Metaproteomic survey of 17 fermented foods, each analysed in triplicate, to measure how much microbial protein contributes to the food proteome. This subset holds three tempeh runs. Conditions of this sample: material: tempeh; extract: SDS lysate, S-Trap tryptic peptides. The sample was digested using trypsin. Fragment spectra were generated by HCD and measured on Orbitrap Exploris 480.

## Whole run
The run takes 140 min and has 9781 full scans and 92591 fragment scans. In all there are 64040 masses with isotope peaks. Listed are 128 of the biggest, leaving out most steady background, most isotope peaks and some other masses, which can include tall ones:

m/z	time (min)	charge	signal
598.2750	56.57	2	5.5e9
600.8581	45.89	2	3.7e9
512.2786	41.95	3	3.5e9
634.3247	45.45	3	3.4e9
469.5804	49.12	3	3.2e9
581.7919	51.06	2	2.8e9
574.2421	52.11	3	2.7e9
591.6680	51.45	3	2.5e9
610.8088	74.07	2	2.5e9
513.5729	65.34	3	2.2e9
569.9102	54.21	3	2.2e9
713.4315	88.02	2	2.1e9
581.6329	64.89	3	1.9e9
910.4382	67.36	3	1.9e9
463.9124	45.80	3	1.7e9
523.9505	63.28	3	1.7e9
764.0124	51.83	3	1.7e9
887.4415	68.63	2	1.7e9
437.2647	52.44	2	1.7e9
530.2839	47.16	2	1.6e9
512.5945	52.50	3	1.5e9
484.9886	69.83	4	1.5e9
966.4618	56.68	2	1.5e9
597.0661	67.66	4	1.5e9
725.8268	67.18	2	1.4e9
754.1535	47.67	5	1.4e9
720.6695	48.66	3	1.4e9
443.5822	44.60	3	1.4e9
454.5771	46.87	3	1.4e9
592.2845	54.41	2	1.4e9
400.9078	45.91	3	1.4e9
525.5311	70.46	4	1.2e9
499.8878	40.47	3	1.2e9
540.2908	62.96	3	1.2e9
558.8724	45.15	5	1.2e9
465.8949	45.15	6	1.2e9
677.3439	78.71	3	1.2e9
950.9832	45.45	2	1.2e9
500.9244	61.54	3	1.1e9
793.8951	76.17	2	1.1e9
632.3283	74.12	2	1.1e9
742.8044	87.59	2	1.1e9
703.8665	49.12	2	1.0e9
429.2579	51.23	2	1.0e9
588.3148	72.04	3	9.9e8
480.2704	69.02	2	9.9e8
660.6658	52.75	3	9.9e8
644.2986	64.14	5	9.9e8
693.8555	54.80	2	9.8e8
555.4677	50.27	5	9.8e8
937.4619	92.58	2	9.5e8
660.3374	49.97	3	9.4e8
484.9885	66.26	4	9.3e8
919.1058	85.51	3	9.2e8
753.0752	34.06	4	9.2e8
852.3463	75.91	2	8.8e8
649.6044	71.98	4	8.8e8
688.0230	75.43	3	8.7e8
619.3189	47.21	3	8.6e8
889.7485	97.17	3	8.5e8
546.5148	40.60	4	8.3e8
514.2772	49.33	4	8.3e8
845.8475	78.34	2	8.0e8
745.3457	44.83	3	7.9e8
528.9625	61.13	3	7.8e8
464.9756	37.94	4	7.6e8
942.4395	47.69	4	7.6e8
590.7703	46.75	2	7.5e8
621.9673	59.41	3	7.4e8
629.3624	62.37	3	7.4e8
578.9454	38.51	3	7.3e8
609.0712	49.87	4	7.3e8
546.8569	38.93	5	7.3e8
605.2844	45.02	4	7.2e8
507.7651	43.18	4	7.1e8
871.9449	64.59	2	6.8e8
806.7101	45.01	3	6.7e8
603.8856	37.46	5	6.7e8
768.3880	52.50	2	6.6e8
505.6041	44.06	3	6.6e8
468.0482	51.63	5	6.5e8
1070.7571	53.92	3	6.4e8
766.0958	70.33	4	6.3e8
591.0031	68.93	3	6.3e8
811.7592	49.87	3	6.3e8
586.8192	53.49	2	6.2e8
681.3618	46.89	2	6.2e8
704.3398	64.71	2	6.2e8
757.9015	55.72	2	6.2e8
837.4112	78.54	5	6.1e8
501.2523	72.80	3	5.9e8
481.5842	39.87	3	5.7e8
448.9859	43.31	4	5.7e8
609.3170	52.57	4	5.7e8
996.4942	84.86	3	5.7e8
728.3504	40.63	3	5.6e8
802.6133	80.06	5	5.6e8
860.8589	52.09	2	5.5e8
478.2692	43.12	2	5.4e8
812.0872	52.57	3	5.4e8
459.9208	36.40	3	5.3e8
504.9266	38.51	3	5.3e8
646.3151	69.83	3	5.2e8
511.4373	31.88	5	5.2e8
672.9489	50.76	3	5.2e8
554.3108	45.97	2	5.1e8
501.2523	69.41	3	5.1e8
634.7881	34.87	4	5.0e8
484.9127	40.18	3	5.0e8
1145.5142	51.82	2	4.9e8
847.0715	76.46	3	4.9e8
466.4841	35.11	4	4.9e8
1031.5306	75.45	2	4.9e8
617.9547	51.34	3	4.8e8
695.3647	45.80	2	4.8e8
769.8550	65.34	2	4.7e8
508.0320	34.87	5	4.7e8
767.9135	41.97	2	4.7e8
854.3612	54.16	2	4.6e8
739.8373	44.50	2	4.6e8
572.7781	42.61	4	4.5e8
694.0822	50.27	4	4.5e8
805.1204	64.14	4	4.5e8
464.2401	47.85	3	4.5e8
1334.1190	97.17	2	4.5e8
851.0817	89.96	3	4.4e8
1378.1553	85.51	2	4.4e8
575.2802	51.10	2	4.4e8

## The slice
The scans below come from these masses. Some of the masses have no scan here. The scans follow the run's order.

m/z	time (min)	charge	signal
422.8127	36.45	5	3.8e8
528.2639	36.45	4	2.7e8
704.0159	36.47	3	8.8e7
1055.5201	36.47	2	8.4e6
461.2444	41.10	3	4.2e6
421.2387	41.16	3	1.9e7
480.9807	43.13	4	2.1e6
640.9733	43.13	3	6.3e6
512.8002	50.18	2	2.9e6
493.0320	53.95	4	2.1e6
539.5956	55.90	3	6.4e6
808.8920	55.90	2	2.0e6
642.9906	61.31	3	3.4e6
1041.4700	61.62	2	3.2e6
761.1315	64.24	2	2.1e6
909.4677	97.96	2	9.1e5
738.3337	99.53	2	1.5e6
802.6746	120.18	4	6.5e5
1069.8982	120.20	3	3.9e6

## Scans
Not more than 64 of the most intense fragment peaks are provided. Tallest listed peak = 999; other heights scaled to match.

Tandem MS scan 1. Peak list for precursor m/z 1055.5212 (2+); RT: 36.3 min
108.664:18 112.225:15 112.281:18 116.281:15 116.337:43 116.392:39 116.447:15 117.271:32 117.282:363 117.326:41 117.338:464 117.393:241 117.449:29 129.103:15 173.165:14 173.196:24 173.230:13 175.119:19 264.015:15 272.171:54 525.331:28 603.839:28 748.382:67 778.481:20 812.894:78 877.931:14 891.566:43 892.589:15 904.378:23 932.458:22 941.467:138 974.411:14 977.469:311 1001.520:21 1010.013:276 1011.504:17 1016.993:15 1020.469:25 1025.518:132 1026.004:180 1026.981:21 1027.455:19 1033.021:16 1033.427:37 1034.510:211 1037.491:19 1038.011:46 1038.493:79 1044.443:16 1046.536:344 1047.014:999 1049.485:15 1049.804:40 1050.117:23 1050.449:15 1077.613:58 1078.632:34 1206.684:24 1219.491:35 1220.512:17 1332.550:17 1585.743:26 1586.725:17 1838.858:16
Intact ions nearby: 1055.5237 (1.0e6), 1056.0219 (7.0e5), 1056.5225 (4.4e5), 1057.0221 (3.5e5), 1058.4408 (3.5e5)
Ion assignments:
y1: 175.119
y2: 272.171
y4: 525.331
y6: 778.481
y7: 891.566
y9: 1077.613
y10: 1206.684
y10²⁺: 603.839
y12²⁺: 748.382
y13²⁺: 812.894
y15²⁺: 941.467
b7: 904.378
b8: 1033.427
b10: 1219.491
b11: 1332.550
b13: 1585.743
b15: 1838.858
y15-H2O²⁺: 932.458
prec-H2O²⁺: 1046.536
prec-NH3²⁺: 1047.014
Putative IDs: {"VEKEEC[Carbamidomethyl]EEGEIPRPRPR": 0.99}

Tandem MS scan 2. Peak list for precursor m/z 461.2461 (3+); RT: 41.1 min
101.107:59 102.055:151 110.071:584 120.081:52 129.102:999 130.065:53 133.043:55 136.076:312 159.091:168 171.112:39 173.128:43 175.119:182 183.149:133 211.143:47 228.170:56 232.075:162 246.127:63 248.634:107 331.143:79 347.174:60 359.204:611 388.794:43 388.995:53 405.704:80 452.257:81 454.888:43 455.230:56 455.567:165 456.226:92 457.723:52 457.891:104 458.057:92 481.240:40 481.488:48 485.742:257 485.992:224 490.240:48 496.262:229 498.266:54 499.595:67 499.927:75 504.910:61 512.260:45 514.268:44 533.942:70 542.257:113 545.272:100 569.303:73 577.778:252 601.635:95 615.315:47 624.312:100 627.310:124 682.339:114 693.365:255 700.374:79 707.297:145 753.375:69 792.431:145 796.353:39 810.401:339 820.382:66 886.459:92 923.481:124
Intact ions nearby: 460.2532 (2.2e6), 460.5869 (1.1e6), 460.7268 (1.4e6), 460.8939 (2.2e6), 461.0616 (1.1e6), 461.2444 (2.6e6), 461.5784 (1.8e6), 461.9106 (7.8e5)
Ion assignments:
y1: 175.119
y3: 359.204
y4: 496.262
y4²⁺: 248.634
y5: 682.339
y6: 753.375
y7: 810.401
y7²⁺: 405.704
y8: 923.481
y9²⁺: 542.257
y10²⁺: 577.778
y11²⁺: 627.310
b2: 228.170
b7: 700.374
b8: 886.459
b9²⁺: 512.260
b2-NH3: 211.143
a1: 101.107
prec-NH3³⁺: 455.567
internal-VA: 171.112
internal-AC[Carbamidomethyl]: 232.075
internal-VAC[Carbamidomethyl]: 331.143
imm H: 110.071
imm C(cam): 133.043
imm W: 159.091
Putative IDs: {"KVAC[Carbamidomethyl]IGAWHP[Oxidation]AR": 0.75, "other": 0.25}

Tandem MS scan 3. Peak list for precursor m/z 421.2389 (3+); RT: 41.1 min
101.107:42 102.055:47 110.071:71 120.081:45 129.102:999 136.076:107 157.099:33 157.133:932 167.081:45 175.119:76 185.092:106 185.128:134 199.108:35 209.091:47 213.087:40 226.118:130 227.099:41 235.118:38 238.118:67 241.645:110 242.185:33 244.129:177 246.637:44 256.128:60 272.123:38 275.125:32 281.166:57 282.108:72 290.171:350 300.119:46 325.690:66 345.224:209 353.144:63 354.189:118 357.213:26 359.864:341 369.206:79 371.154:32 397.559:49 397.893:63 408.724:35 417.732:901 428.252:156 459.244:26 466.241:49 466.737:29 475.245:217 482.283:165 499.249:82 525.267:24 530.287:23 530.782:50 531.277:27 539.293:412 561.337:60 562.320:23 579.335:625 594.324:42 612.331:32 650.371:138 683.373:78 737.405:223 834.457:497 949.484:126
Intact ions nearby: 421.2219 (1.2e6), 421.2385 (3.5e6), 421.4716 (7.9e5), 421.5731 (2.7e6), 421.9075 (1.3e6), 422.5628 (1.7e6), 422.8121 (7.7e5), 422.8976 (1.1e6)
Ion assignments:
y1: 175.119
y3: 345.224
y4: 482.283
y4²⁺: 241.645
y5: 579.335
y5²⁺: 290.171
y6: 650.371
y6²⁺: 325.690
y7: 737.405
y7²⁺: 369.206
y8: 834.457
y8²⁺: 417.732
y9: 949.484
y9²⁺: 475.245
y10²⁺: 539.293
y10³⁺: 359.864
y11³⁺: 397.559
b2: 185.128
b4: 428.252
b6: 612.331
b7: 683.373
b9²⁺: 459.244
y8-H2O²⁺: 408.724
y9-H2O²⁺: 466.241
y9-NH3²⁺: 466.737
y10-H2O²⁺: 530.287
y10-NH3²⁺: 530.782
b6-H2O: 594.324
a2: 157.133
internal-PS-H2O: 167.081
internal-PS: 185.092
internal-DP: 213.087
internal-PH: 235.118
internal-PSA-H2O: 238.118
internal-IK: 242.185
internal-KD: 244.129
internal-PSA: 256.128
internal-DPS-H2O: 282.108
internal-DPS: 300.119
internal-IKD: 357.213
internal-DPSA: 371.154
imm K: 101.107
imm H: 110.071
y11³⁺ 13C: 397.893
Putative IDs: {"AIKDPSAPHGLR": 0.99}

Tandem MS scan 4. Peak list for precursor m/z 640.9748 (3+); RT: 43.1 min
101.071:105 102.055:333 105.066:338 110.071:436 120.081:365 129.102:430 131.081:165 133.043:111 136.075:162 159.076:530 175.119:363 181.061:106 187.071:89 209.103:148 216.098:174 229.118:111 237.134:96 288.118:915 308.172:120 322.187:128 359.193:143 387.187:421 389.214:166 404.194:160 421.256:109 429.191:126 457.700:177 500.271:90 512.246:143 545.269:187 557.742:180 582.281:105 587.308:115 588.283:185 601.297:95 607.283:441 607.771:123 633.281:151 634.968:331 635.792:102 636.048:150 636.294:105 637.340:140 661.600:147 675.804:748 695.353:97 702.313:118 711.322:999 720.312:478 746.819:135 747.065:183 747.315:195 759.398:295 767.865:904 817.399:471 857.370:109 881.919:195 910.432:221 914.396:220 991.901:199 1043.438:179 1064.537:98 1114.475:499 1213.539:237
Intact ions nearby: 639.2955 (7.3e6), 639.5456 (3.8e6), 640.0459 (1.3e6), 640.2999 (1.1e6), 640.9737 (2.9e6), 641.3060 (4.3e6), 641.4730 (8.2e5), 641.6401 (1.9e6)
Ion assignments:
y1: 175.119
y3: 389.214
y5: 633.281
y6: 720.312
y7: 857.370
y7²⁺: 429.191
y8: 914.396
y8²⁺: 457.700
y9: 1043.438
y10: 1114.475
y10²⁺: 557.742
y11: 1213.539
y12²⁺: 675.804
y13²⁺: 711.322
y14²⁺: 767.865
y15²⁺: 817.399
y15³⁺: 545.269
y16²⁺: 881.919
y16³⁺: 588.283
y17²⁺: 910.432
b2: 159.076
b3: 288.118
b4: 387.187
b5: 500.271
b11: 1064.537
b12²⁺: 601.297
a2: 131.081
a4: 359.193
prec-H2O³⁺: 634.968
internal-GE: 187.071
internal-AH: 209.103
internal-EV: 229.118
internal-HV: 237.134
internal-AHV: 308.172
internal-IAH: 322.187
internal-VIAH: 421.256
imm E: 102.055
imm H: 110.071
Putative IDs: {"TGEVIAHVAEGHSEDVDR": 0.99}

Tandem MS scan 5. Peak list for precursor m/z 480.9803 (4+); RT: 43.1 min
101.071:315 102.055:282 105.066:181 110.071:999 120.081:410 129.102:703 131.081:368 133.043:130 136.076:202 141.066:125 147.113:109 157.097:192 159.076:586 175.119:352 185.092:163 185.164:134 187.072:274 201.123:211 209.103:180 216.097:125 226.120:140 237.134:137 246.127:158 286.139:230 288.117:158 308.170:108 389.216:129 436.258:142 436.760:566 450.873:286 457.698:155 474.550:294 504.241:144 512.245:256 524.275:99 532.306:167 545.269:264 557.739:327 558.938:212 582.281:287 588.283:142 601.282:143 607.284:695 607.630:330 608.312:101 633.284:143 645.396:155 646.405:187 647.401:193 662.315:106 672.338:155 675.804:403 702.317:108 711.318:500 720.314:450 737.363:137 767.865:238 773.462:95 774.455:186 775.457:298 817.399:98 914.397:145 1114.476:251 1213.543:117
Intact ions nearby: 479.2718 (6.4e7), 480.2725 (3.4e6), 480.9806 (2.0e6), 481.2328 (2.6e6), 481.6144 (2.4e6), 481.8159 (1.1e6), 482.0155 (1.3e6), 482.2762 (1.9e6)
The same neutral mass as scan 4, at another charge and at about the same time. The peaks in common include scan 4's y10²⁺, y11, y12²⁺, y13²⁺, y14²⁺, y15²⁺, y15³⁺ and y16³⁺.
Ion assignments:
y1: 175.119
y3: 389.216
y4: 504.241
y5: 633.284
y6: 720.314
y8: 914.397
y8²⁺: 457.698
y10: 1114.476
y10²⁺: 557.739
y11: 1213.543
y12²⁺: 675.804
y12³⁺: 450.873
y13²⁺: 711.318
y13³⁺: 474.550
y14²⁺: 767.865
y14³⁺: 512.245
y15²⁺: 817.399
y15³⁺: 545.269
y16³⁺: 588.283
b2: 159.076
b3: 288.117
b2-H2O: 141.066
a2: 131.081
internal-GE: 187.072
internal-AH: 209.103
internal-HV: 237.134
internal-GEV: 286.139
internal-AHV: 308.170
imm E: 102.055
imm H: 110.071
Putative IDs: {"TGEVIAHVAEGHSEDVDR": 0.99}

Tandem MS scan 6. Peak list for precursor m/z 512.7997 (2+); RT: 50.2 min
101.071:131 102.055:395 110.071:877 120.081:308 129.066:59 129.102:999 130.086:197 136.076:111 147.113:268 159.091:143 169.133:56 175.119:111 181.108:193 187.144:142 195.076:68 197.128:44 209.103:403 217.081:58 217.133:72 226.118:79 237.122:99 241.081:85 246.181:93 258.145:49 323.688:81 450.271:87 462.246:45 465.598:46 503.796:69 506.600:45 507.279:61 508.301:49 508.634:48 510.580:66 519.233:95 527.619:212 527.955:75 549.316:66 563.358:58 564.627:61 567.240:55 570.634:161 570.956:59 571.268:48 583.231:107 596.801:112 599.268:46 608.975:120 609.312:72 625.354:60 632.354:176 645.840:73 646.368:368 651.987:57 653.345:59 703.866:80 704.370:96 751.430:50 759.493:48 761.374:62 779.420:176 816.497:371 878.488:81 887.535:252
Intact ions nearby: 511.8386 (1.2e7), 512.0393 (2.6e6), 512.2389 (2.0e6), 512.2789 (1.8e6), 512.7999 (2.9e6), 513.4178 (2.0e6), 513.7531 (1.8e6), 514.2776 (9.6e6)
Ion assignments:
y1: 147.113
y2: 246.181
y4: 450.271
y5: 563.358
y8: 816.497
y9: 887.535
b2: 209.103
b5: 462.246
b7: 632.354
b8: 779.420
b9: 878.488
y1-H2O: 129.102
y1-NH3: 130.086
a2: 181.108
prec-H2O²⁺: 503.796
internal-AG-CO: 101.071
internal-AG: 129.066
internal-PV-CO: 169.133
internal-PV: 197.128
internal-AGP: 226.118
imm H: 110.071
imm F: 120.081
Putative IDs: {"HAGPVIGFVK": 0.99}

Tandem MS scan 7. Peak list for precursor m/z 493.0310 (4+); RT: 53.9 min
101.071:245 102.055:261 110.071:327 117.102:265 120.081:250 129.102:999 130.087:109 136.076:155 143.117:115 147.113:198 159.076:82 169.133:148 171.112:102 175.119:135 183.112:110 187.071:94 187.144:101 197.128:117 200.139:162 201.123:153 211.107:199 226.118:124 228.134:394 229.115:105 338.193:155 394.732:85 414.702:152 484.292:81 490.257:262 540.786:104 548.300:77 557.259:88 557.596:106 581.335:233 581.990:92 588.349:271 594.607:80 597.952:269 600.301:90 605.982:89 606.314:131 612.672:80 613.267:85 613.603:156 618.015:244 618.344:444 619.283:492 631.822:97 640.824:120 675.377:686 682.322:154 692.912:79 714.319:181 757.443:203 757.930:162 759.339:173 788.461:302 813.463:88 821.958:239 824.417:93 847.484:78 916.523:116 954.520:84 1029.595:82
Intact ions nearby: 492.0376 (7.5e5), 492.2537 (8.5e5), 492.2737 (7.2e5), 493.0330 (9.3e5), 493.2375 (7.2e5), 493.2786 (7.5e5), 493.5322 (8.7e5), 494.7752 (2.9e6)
Ion assignments:
y1: 147.113
y5: 588.349
y6: 675.377
y6²⁺: 338.193
y7: 788.461
y7²⁺: 394.732
y8: 916.523
y9: 1029.595
y12²⁺: 692.912
y13²⁺: 757.443
y14²⁺: 821.958
y14³⁺: 548.300
y15³⁺: 581.335
b2: 228.134
y1-H2O: 129.102
y1-NH3: 130.087
b2-NH3: 211.107
a2: 200.139
imm Q: 101.071
imm E: 102.055
Putative IDs: {"VQVEENKILQISGERVK": 0.99}

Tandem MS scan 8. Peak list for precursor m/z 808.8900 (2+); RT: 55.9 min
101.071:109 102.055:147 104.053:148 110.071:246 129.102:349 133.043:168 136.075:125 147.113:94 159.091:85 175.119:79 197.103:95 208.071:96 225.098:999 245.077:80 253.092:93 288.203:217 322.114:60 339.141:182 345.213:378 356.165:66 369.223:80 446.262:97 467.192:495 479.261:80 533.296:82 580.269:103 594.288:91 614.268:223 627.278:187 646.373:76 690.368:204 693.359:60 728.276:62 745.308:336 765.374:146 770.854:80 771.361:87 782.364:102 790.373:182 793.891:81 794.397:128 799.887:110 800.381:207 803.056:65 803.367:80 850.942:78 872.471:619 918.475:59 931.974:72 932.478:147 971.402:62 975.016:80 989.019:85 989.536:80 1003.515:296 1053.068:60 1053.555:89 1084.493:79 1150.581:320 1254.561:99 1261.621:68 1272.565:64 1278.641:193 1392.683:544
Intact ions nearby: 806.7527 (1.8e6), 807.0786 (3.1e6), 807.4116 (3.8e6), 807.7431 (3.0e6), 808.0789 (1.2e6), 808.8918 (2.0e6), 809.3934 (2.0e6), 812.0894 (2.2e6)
Ion assignments:
y1: 147.113
y3: 345.213
y4: 446.262
y5: 533.296
y6: 646.373
y8: 872.471
y9: 1003.515
y10: 1150.581
y11: 1278.641
y12: 1392.683
y13²⁺: 765.374
b2: 225.098
b3: 339.141
b5: 614.268
b6: 745.308
b8: 971.402
b9: 1084.493
b11: 1272.565
y1-H2O: 129.102
y11-NH3: 1261.621
b3-NH3: 322.114
b6-NH3: 728.276
b11-H2O: 1254.561
a2: 197.103
prec-H2O²⁺: 799.887
prec-NH3²⁺: 800.381
imm Q: 101.071
imm E: 102.055
imm M: 104.053
imm H: 110.071
Putative IDs: {"SHNQFMPELSTPTK": 0.99}

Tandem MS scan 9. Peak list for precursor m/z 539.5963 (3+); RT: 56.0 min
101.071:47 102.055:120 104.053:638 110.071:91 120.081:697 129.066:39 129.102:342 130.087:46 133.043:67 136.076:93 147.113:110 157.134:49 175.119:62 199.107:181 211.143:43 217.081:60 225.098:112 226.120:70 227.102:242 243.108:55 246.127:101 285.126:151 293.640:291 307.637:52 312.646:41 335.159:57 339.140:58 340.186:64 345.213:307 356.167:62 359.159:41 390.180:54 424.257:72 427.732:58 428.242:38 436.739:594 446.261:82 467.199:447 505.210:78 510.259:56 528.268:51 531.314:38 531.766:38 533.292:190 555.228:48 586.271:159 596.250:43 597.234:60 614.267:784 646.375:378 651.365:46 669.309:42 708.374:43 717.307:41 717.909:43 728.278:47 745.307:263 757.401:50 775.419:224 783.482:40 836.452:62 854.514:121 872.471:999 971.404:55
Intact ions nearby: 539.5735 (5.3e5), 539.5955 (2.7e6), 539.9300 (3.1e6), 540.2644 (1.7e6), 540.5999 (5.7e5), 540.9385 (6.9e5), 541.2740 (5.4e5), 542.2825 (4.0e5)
Same neutral mass as scan 8, in a different charge state and at about the same time. The peaks in common include scan 8's b6, b8, y1, y3, y4, y5, y6 and y8.
Ion assignments:
y1: 147.113
y3: 345.213
y4: 446.261
y5: 533.292
y6: 646.375
y7: 775.419
y8: 872.471
y8²⁺: 436.739
b2: 225.098
b3: 339.140
b4: 467.199
b5: 614.267
b5²⁺: 307.637
b6: 745.307
b8: 971.404
y1-H2O: 129.102
y1-NH3: 130.087
y7-H2O: 757.401
y8-H2O²⁺: 427.732
b6-NH3: 728.278
a5: 586.271
a6: 717.307
internal-TP: 199.107
internal-PE: 227.102
internal-NQ: 243.108
internal-PEL: 340.186
internal-FMPE: 505.210
internal-PELST: 528.268
imm Q: 101.071
imm E: 102.055
imm M: 104.053
imm H: 110.071
imm F: 120.081
Putative IDs: {"SHNQFMPELSTPTK": 0.99}

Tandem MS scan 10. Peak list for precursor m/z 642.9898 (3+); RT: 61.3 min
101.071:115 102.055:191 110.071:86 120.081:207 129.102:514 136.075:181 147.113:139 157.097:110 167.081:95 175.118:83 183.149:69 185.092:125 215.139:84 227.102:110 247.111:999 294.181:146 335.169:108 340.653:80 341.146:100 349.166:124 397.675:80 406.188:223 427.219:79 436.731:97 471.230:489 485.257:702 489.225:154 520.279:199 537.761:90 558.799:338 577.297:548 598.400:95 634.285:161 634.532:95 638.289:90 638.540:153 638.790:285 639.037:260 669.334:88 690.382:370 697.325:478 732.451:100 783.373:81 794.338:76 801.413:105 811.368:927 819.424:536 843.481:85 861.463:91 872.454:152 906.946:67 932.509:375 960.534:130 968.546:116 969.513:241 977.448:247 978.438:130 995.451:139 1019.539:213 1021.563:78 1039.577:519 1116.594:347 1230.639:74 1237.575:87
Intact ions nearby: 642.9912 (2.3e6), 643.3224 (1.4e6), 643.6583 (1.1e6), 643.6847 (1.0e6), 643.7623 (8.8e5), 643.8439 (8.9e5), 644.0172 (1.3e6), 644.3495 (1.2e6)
Ion assignments:
y1: 147.113
y2: 294.181
y4: 520.279
y5: 577.297
y6: 690.382
y7: 819.424
y8: 932.509
y9: 1019.539
y10: 1116.594
y10²⁺: 558.799
y11: 1230.639
b4: 471.230
b6: 697.325
b6²⁺: 349.166
b7: 811.368
b7²⁺: 406.188
b9: 995.451
b11: 1237.575
y1-H2O: 129.102
y7-H2O: 801.413
b6-NH3²⁺: 340.653
b7-NH3: 794.338
b7-NH3²⁺: 397.675
b9-H2O: 977.448
b9-H2O²⁺: 489.225
a6: 669.334
a7: 783.373
internal-PS-CO: 157.097
internal-PS-H2O: 167.081
internal-PS: 185.092
internal-PE: 227.102
internal-ENP: 341.146
internal-PSIE: 427.219
imm E: 102.055
imm F: 120.081
Putative IDs: {"ARENPENPSIELGPEFK": 0.99}

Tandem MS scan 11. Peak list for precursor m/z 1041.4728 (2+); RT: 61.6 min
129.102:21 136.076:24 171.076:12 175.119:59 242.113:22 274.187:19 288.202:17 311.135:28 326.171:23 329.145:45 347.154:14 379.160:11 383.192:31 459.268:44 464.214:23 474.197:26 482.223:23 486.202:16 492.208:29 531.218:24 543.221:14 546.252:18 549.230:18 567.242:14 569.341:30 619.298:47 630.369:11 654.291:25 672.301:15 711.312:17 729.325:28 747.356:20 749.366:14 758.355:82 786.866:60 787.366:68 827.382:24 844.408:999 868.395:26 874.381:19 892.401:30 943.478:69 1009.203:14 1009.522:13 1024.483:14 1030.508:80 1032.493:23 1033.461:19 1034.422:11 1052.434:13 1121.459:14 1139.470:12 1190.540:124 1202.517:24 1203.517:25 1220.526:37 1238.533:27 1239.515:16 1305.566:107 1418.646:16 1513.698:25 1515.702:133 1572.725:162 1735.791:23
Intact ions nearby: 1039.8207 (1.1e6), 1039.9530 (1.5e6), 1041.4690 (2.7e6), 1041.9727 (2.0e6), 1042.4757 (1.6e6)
Ion assignments:
y1: 175.119
y2: 274.187
y4: 459.268
y5: 619.298
y6: 747.356
y7: 844.408
y8: 943.478
y9: 1030.508
y10: 1190.540
y11: 1305.566
y12: 1418.646
y13: 1515.702
y13²⁺: 758.355
y14: 1572.725
y14²⁺: 786.866
y15: 1735.791
y15²⁺: 868.395
b4: 347.154
b6: 567.242
b9: 892.401
b10: 1052.434
b11: 1139.470
b12: 1238.533
y7-NH3: 827.382
b3-H2O: 242.113
b4-H2O: 329.145
b5-H2O: 492.208
b6-H2O: 549.230
b10-H2O: 1034.422
b11-H2O: 1121.459
b12-H2O: 1220.526
internal-PLD: 326.171
internal-GPLD: 383.192
internal-PLDC[Carbamidomethyl]: 486.202
internal-PLDC[Carbamidomethyl]SV: 672.301
imm Y: 136.076
y14²⁺ 13C: 787.366
Putative IDs: {"ASTSYGPLDC[Carbamidomethyl]SVPQC[Carbamidomethyl]GQVR": 0.99}

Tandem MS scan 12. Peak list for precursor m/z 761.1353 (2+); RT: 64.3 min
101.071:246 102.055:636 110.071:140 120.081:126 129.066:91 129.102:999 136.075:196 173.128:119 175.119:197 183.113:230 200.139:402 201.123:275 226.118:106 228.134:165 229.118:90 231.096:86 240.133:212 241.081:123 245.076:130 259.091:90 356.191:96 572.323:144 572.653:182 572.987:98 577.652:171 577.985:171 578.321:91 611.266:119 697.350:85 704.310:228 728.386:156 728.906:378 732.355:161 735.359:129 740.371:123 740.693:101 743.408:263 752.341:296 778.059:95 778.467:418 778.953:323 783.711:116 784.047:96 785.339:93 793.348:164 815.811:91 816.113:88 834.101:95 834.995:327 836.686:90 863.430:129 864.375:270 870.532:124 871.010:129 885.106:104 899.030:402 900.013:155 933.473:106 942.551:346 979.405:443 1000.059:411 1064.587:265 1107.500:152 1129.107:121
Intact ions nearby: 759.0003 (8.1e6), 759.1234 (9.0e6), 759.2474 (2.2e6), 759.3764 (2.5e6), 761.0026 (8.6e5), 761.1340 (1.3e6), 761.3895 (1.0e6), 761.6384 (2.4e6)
Ion assignments: -
Putative IDs: no reliable match

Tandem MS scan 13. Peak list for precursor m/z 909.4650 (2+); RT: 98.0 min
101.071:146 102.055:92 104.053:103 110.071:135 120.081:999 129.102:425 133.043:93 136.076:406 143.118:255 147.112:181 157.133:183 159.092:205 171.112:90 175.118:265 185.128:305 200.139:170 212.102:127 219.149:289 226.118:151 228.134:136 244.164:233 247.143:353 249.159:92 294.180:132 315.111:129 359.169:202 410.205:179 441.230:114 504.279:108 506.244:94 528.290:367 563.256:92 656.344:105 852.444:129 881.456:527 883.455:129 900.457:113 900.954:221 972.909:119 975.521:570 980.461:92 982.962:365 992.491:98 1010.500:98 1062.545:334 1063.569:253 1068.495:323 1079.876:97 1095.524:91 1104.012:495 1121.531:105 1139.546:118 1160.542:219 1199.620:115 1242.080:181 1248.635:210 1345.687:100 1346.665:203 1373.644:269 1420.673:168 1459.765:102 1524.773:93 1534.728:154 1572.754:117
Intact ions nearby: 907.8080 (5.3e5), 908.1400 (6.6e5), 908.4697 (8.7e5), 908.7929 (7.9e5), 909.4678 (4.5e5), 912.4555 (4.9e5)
Ion assignments:
y1: 147.112
y2: 294.180
y8²⁺: 528.290
y10: 1199.620
y11: 1346.665
y12: 1459.765
y14²⁺: 852.444
b2: 212.102
b3: 359.169
b13: 1524.773
y1-H2O: 129.102
prec-H2O²⁺: 900.457
prec-NH3²⁺: 900.954
imm E: 102.055
imm F: 120.081
Putative IDs: {"NPFLFGSN[Deamidated]RFETLFK": 0.70, "NPFLFGSNR[Deamidated]FETLFK": 0.05, "other": 0.25}

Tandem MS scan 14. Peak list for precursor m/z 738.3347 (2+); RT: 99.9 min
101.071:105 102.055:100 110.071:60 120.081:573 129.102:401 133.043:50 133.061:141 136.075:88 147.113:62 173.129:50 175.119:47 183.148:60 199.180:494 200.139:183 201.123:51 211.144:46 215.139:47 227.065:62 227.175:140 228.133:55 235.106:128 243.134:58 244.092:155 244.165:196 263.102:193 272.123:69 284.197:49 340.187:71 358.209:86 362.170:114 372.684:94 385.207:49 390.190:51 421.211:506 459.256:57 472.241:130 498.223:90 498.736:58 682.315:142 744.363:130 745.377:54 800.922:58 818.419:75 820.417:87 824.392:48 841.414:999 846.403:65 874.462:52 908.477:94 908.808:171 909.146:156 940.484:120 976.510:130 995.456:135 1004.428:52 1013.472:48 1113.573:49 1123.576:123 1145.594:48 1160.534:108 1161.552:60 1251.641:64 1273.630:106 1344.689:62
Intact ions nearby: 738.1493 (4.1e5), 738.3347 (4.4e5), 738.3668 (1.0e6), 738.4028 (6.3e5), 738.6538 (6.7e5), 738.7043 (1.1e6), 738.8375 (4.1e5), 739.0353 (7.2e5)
Ion assignments: -
Putative IDs: unknown
Some peaks fit a peptide that may have been co-isolated: IIGVDLLTNRFEQAKQFGVTDFVNPK, charge 4, m/z 738.15; its peaks: y1 147.113, b2 227.175, y2 244.165, b3 284.197, y3 358.209, y7 820.417, y9 976.510, y10 1123.576, y11 1251.641

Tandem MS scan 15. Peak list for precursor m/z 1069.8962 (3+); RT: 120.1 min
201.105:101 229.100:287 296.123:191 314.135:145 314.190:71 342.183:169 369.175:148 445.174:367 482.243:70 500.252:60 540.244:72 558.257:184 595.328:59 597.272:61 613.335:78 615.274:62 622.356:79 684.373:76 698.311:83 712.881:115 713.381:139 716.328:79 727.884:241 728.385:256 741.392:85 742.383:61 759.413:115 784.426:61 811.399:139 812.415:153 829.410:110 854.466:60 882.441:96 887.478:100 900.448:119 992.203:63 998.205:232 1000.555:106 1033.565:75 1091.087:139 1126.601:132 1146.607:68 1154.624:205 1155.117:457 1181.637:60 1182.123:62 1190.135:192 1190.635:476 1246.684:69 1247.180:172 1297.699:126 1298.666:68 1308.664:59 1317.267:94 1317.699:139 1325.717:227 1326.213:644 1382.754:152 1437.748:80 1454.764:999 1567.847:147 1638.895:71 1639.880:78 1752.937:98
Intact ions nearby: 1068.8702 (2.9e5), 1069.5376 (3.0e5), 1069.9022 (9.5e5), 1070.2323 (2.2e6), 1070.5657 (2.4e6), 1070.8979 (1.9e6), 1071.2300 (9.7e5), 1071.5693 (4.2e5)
Ion assignments:
y5: 622.356
y6: 759.413
y7: 887.478
y8: 1000.555
y12: 1454.764
y12²⁺: 727.884
y13: 1567.847
y13²⁺: 784.426
y14: 1638.895
y15: 1752.937
y18²⁺: 1033.565
y21²⁺: 1154.624
y22²⁺: 1190.135
y23²⁺: 1246.684
y25²⁺: 1325.717
b3: 314.135
b4: 445.174
b5: 558.257
b6: 615.274
b7: 716.328
b8: 829.410
b9: 900.448
y6-NH3: 742.383
b3-H2O: 296.123
b5-H2O: 540.244
b6-H2O: 597.272
b7-H2O: 698.311
b8-H2O: 811.399
b9-H2O: 882.441
b15-H2O: 1437.748
internal-PM-CO: 201.105
internal-PM: 229.100
internal-PMI: 342.183
internal-PMIGT: 500.252
internal-PMIGTL: 613.335
y12²⁺ 13C: 728.385
y21²⁺ 13C: 1155.117
y22²⁺ 13C: 1190.635
y23²⁺ 13C: 1247.180
y25²⁺ 13C: 1326.213
Putative IDs: {"DTPMIGTLAGANSLLNALPEEVIQHTFNLK": 0.99}

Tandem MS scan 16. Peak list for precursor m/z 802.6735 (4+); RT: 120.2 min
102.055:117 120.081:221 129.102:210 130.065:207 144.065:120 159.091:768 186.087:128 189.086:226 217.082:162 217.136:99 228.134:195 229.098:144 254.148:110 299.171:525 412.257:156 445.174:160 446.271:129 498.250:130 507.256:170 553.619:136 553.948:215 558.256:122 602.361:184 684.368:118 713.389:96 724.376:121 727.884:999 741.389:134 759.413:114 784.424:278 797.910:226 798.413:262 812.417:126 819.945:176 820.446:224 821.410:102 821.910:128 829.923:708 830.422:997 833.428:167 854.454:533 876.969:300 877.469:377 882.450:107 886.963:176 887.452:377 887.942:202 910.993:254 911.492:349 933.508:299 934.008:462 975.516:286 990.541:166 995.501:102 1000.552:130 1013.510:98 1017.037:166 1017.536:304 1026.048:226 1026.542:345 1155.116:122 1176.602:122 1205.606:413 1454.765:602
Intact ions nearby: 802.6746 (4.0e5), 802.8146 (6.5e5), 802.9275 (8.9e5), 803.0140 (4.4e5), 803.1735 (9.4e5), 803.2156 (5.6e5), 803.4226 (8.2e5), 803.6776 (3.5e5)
Same neutral mass as scan 15, at another charge and at about the same time. Shared peaks include scan 15's b4, b5, y6, y8, y12, y12²⁺ and y13²⁺.
Ion assignments:
y6: 759.413
y8: 1000.552
y12: 1454.765
y12²⁺: 727.884
y13²⁺: 784.424
y14²⁺: 819.945
y15²⁺: 876.969
y16²⁺: 933.508
b2: 217.082
b4: 445.174
b5: 558.256
y1-H2O: 129.102
a2: 189.086
prec-NH3⁴⁺: 798.413
internal-LNA: 299.171
internal-LLNA: 412.257
imm E: 102.055
imm F: 120.081
y14²⁺ 13C: 820.446
y15²⁺ 13C: 877.469
y16²⁺ 13C: 934.008
Putative IDs: {"DTPMIGTLAGANSLLNALPEEVIQHTFNLK": 0.90}

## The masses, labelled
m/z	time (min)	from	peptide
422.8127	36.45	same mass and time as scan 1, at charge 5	VEKEEC[Carbamidomethyl]EEGEIPRPRPR
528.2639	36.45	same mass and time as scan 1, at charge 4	VEKEEC[Carbamidomethyl]EEGEIPRPRPR
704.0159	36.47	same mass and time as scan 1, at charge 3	VEKEEC[Carbamidomethyl]EEGEIPRPRPR
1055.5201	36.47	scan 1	VEKEEC[Carbamidomethyl]EEGEIPRPRPR
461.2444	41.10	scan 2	KVAC[Carbamidomethyl]IGAWHP[Oxidation]AR (uncertain)
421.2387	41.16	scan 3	AIKDPSAPHGLR
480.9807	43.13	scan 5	TGEVIAHVAEGHSEDVDR
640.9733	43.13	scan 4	TGEVIAHVAEGHSEDVDR
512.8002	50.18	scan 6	HAGPVIGFVK
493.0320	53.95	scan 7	VQVEENKILQISGERVK
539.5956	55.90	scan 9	SHNQFMPELSTPTK
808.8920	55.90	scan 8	SHNQFMPELSTPTK
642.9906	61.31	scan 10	ARENPENPSIELGPEFK
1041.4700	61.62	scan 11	ASTSYGPLDC[Carbamidomethyl]SVPQC[Carbamidomethyl]GQVR
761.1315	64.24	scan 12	unlabelled
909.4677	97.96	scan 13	NPFLFGSN[Deamidated]RFETLFK (uncertain)
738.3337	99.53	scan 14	unlabelled
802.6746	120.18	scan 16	DTPMIGTLAGANSLLNALPEEVIQHTFNLK
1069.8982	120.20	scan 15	DTPMIGTLAGANSLLNALPEEVIQHTFNLK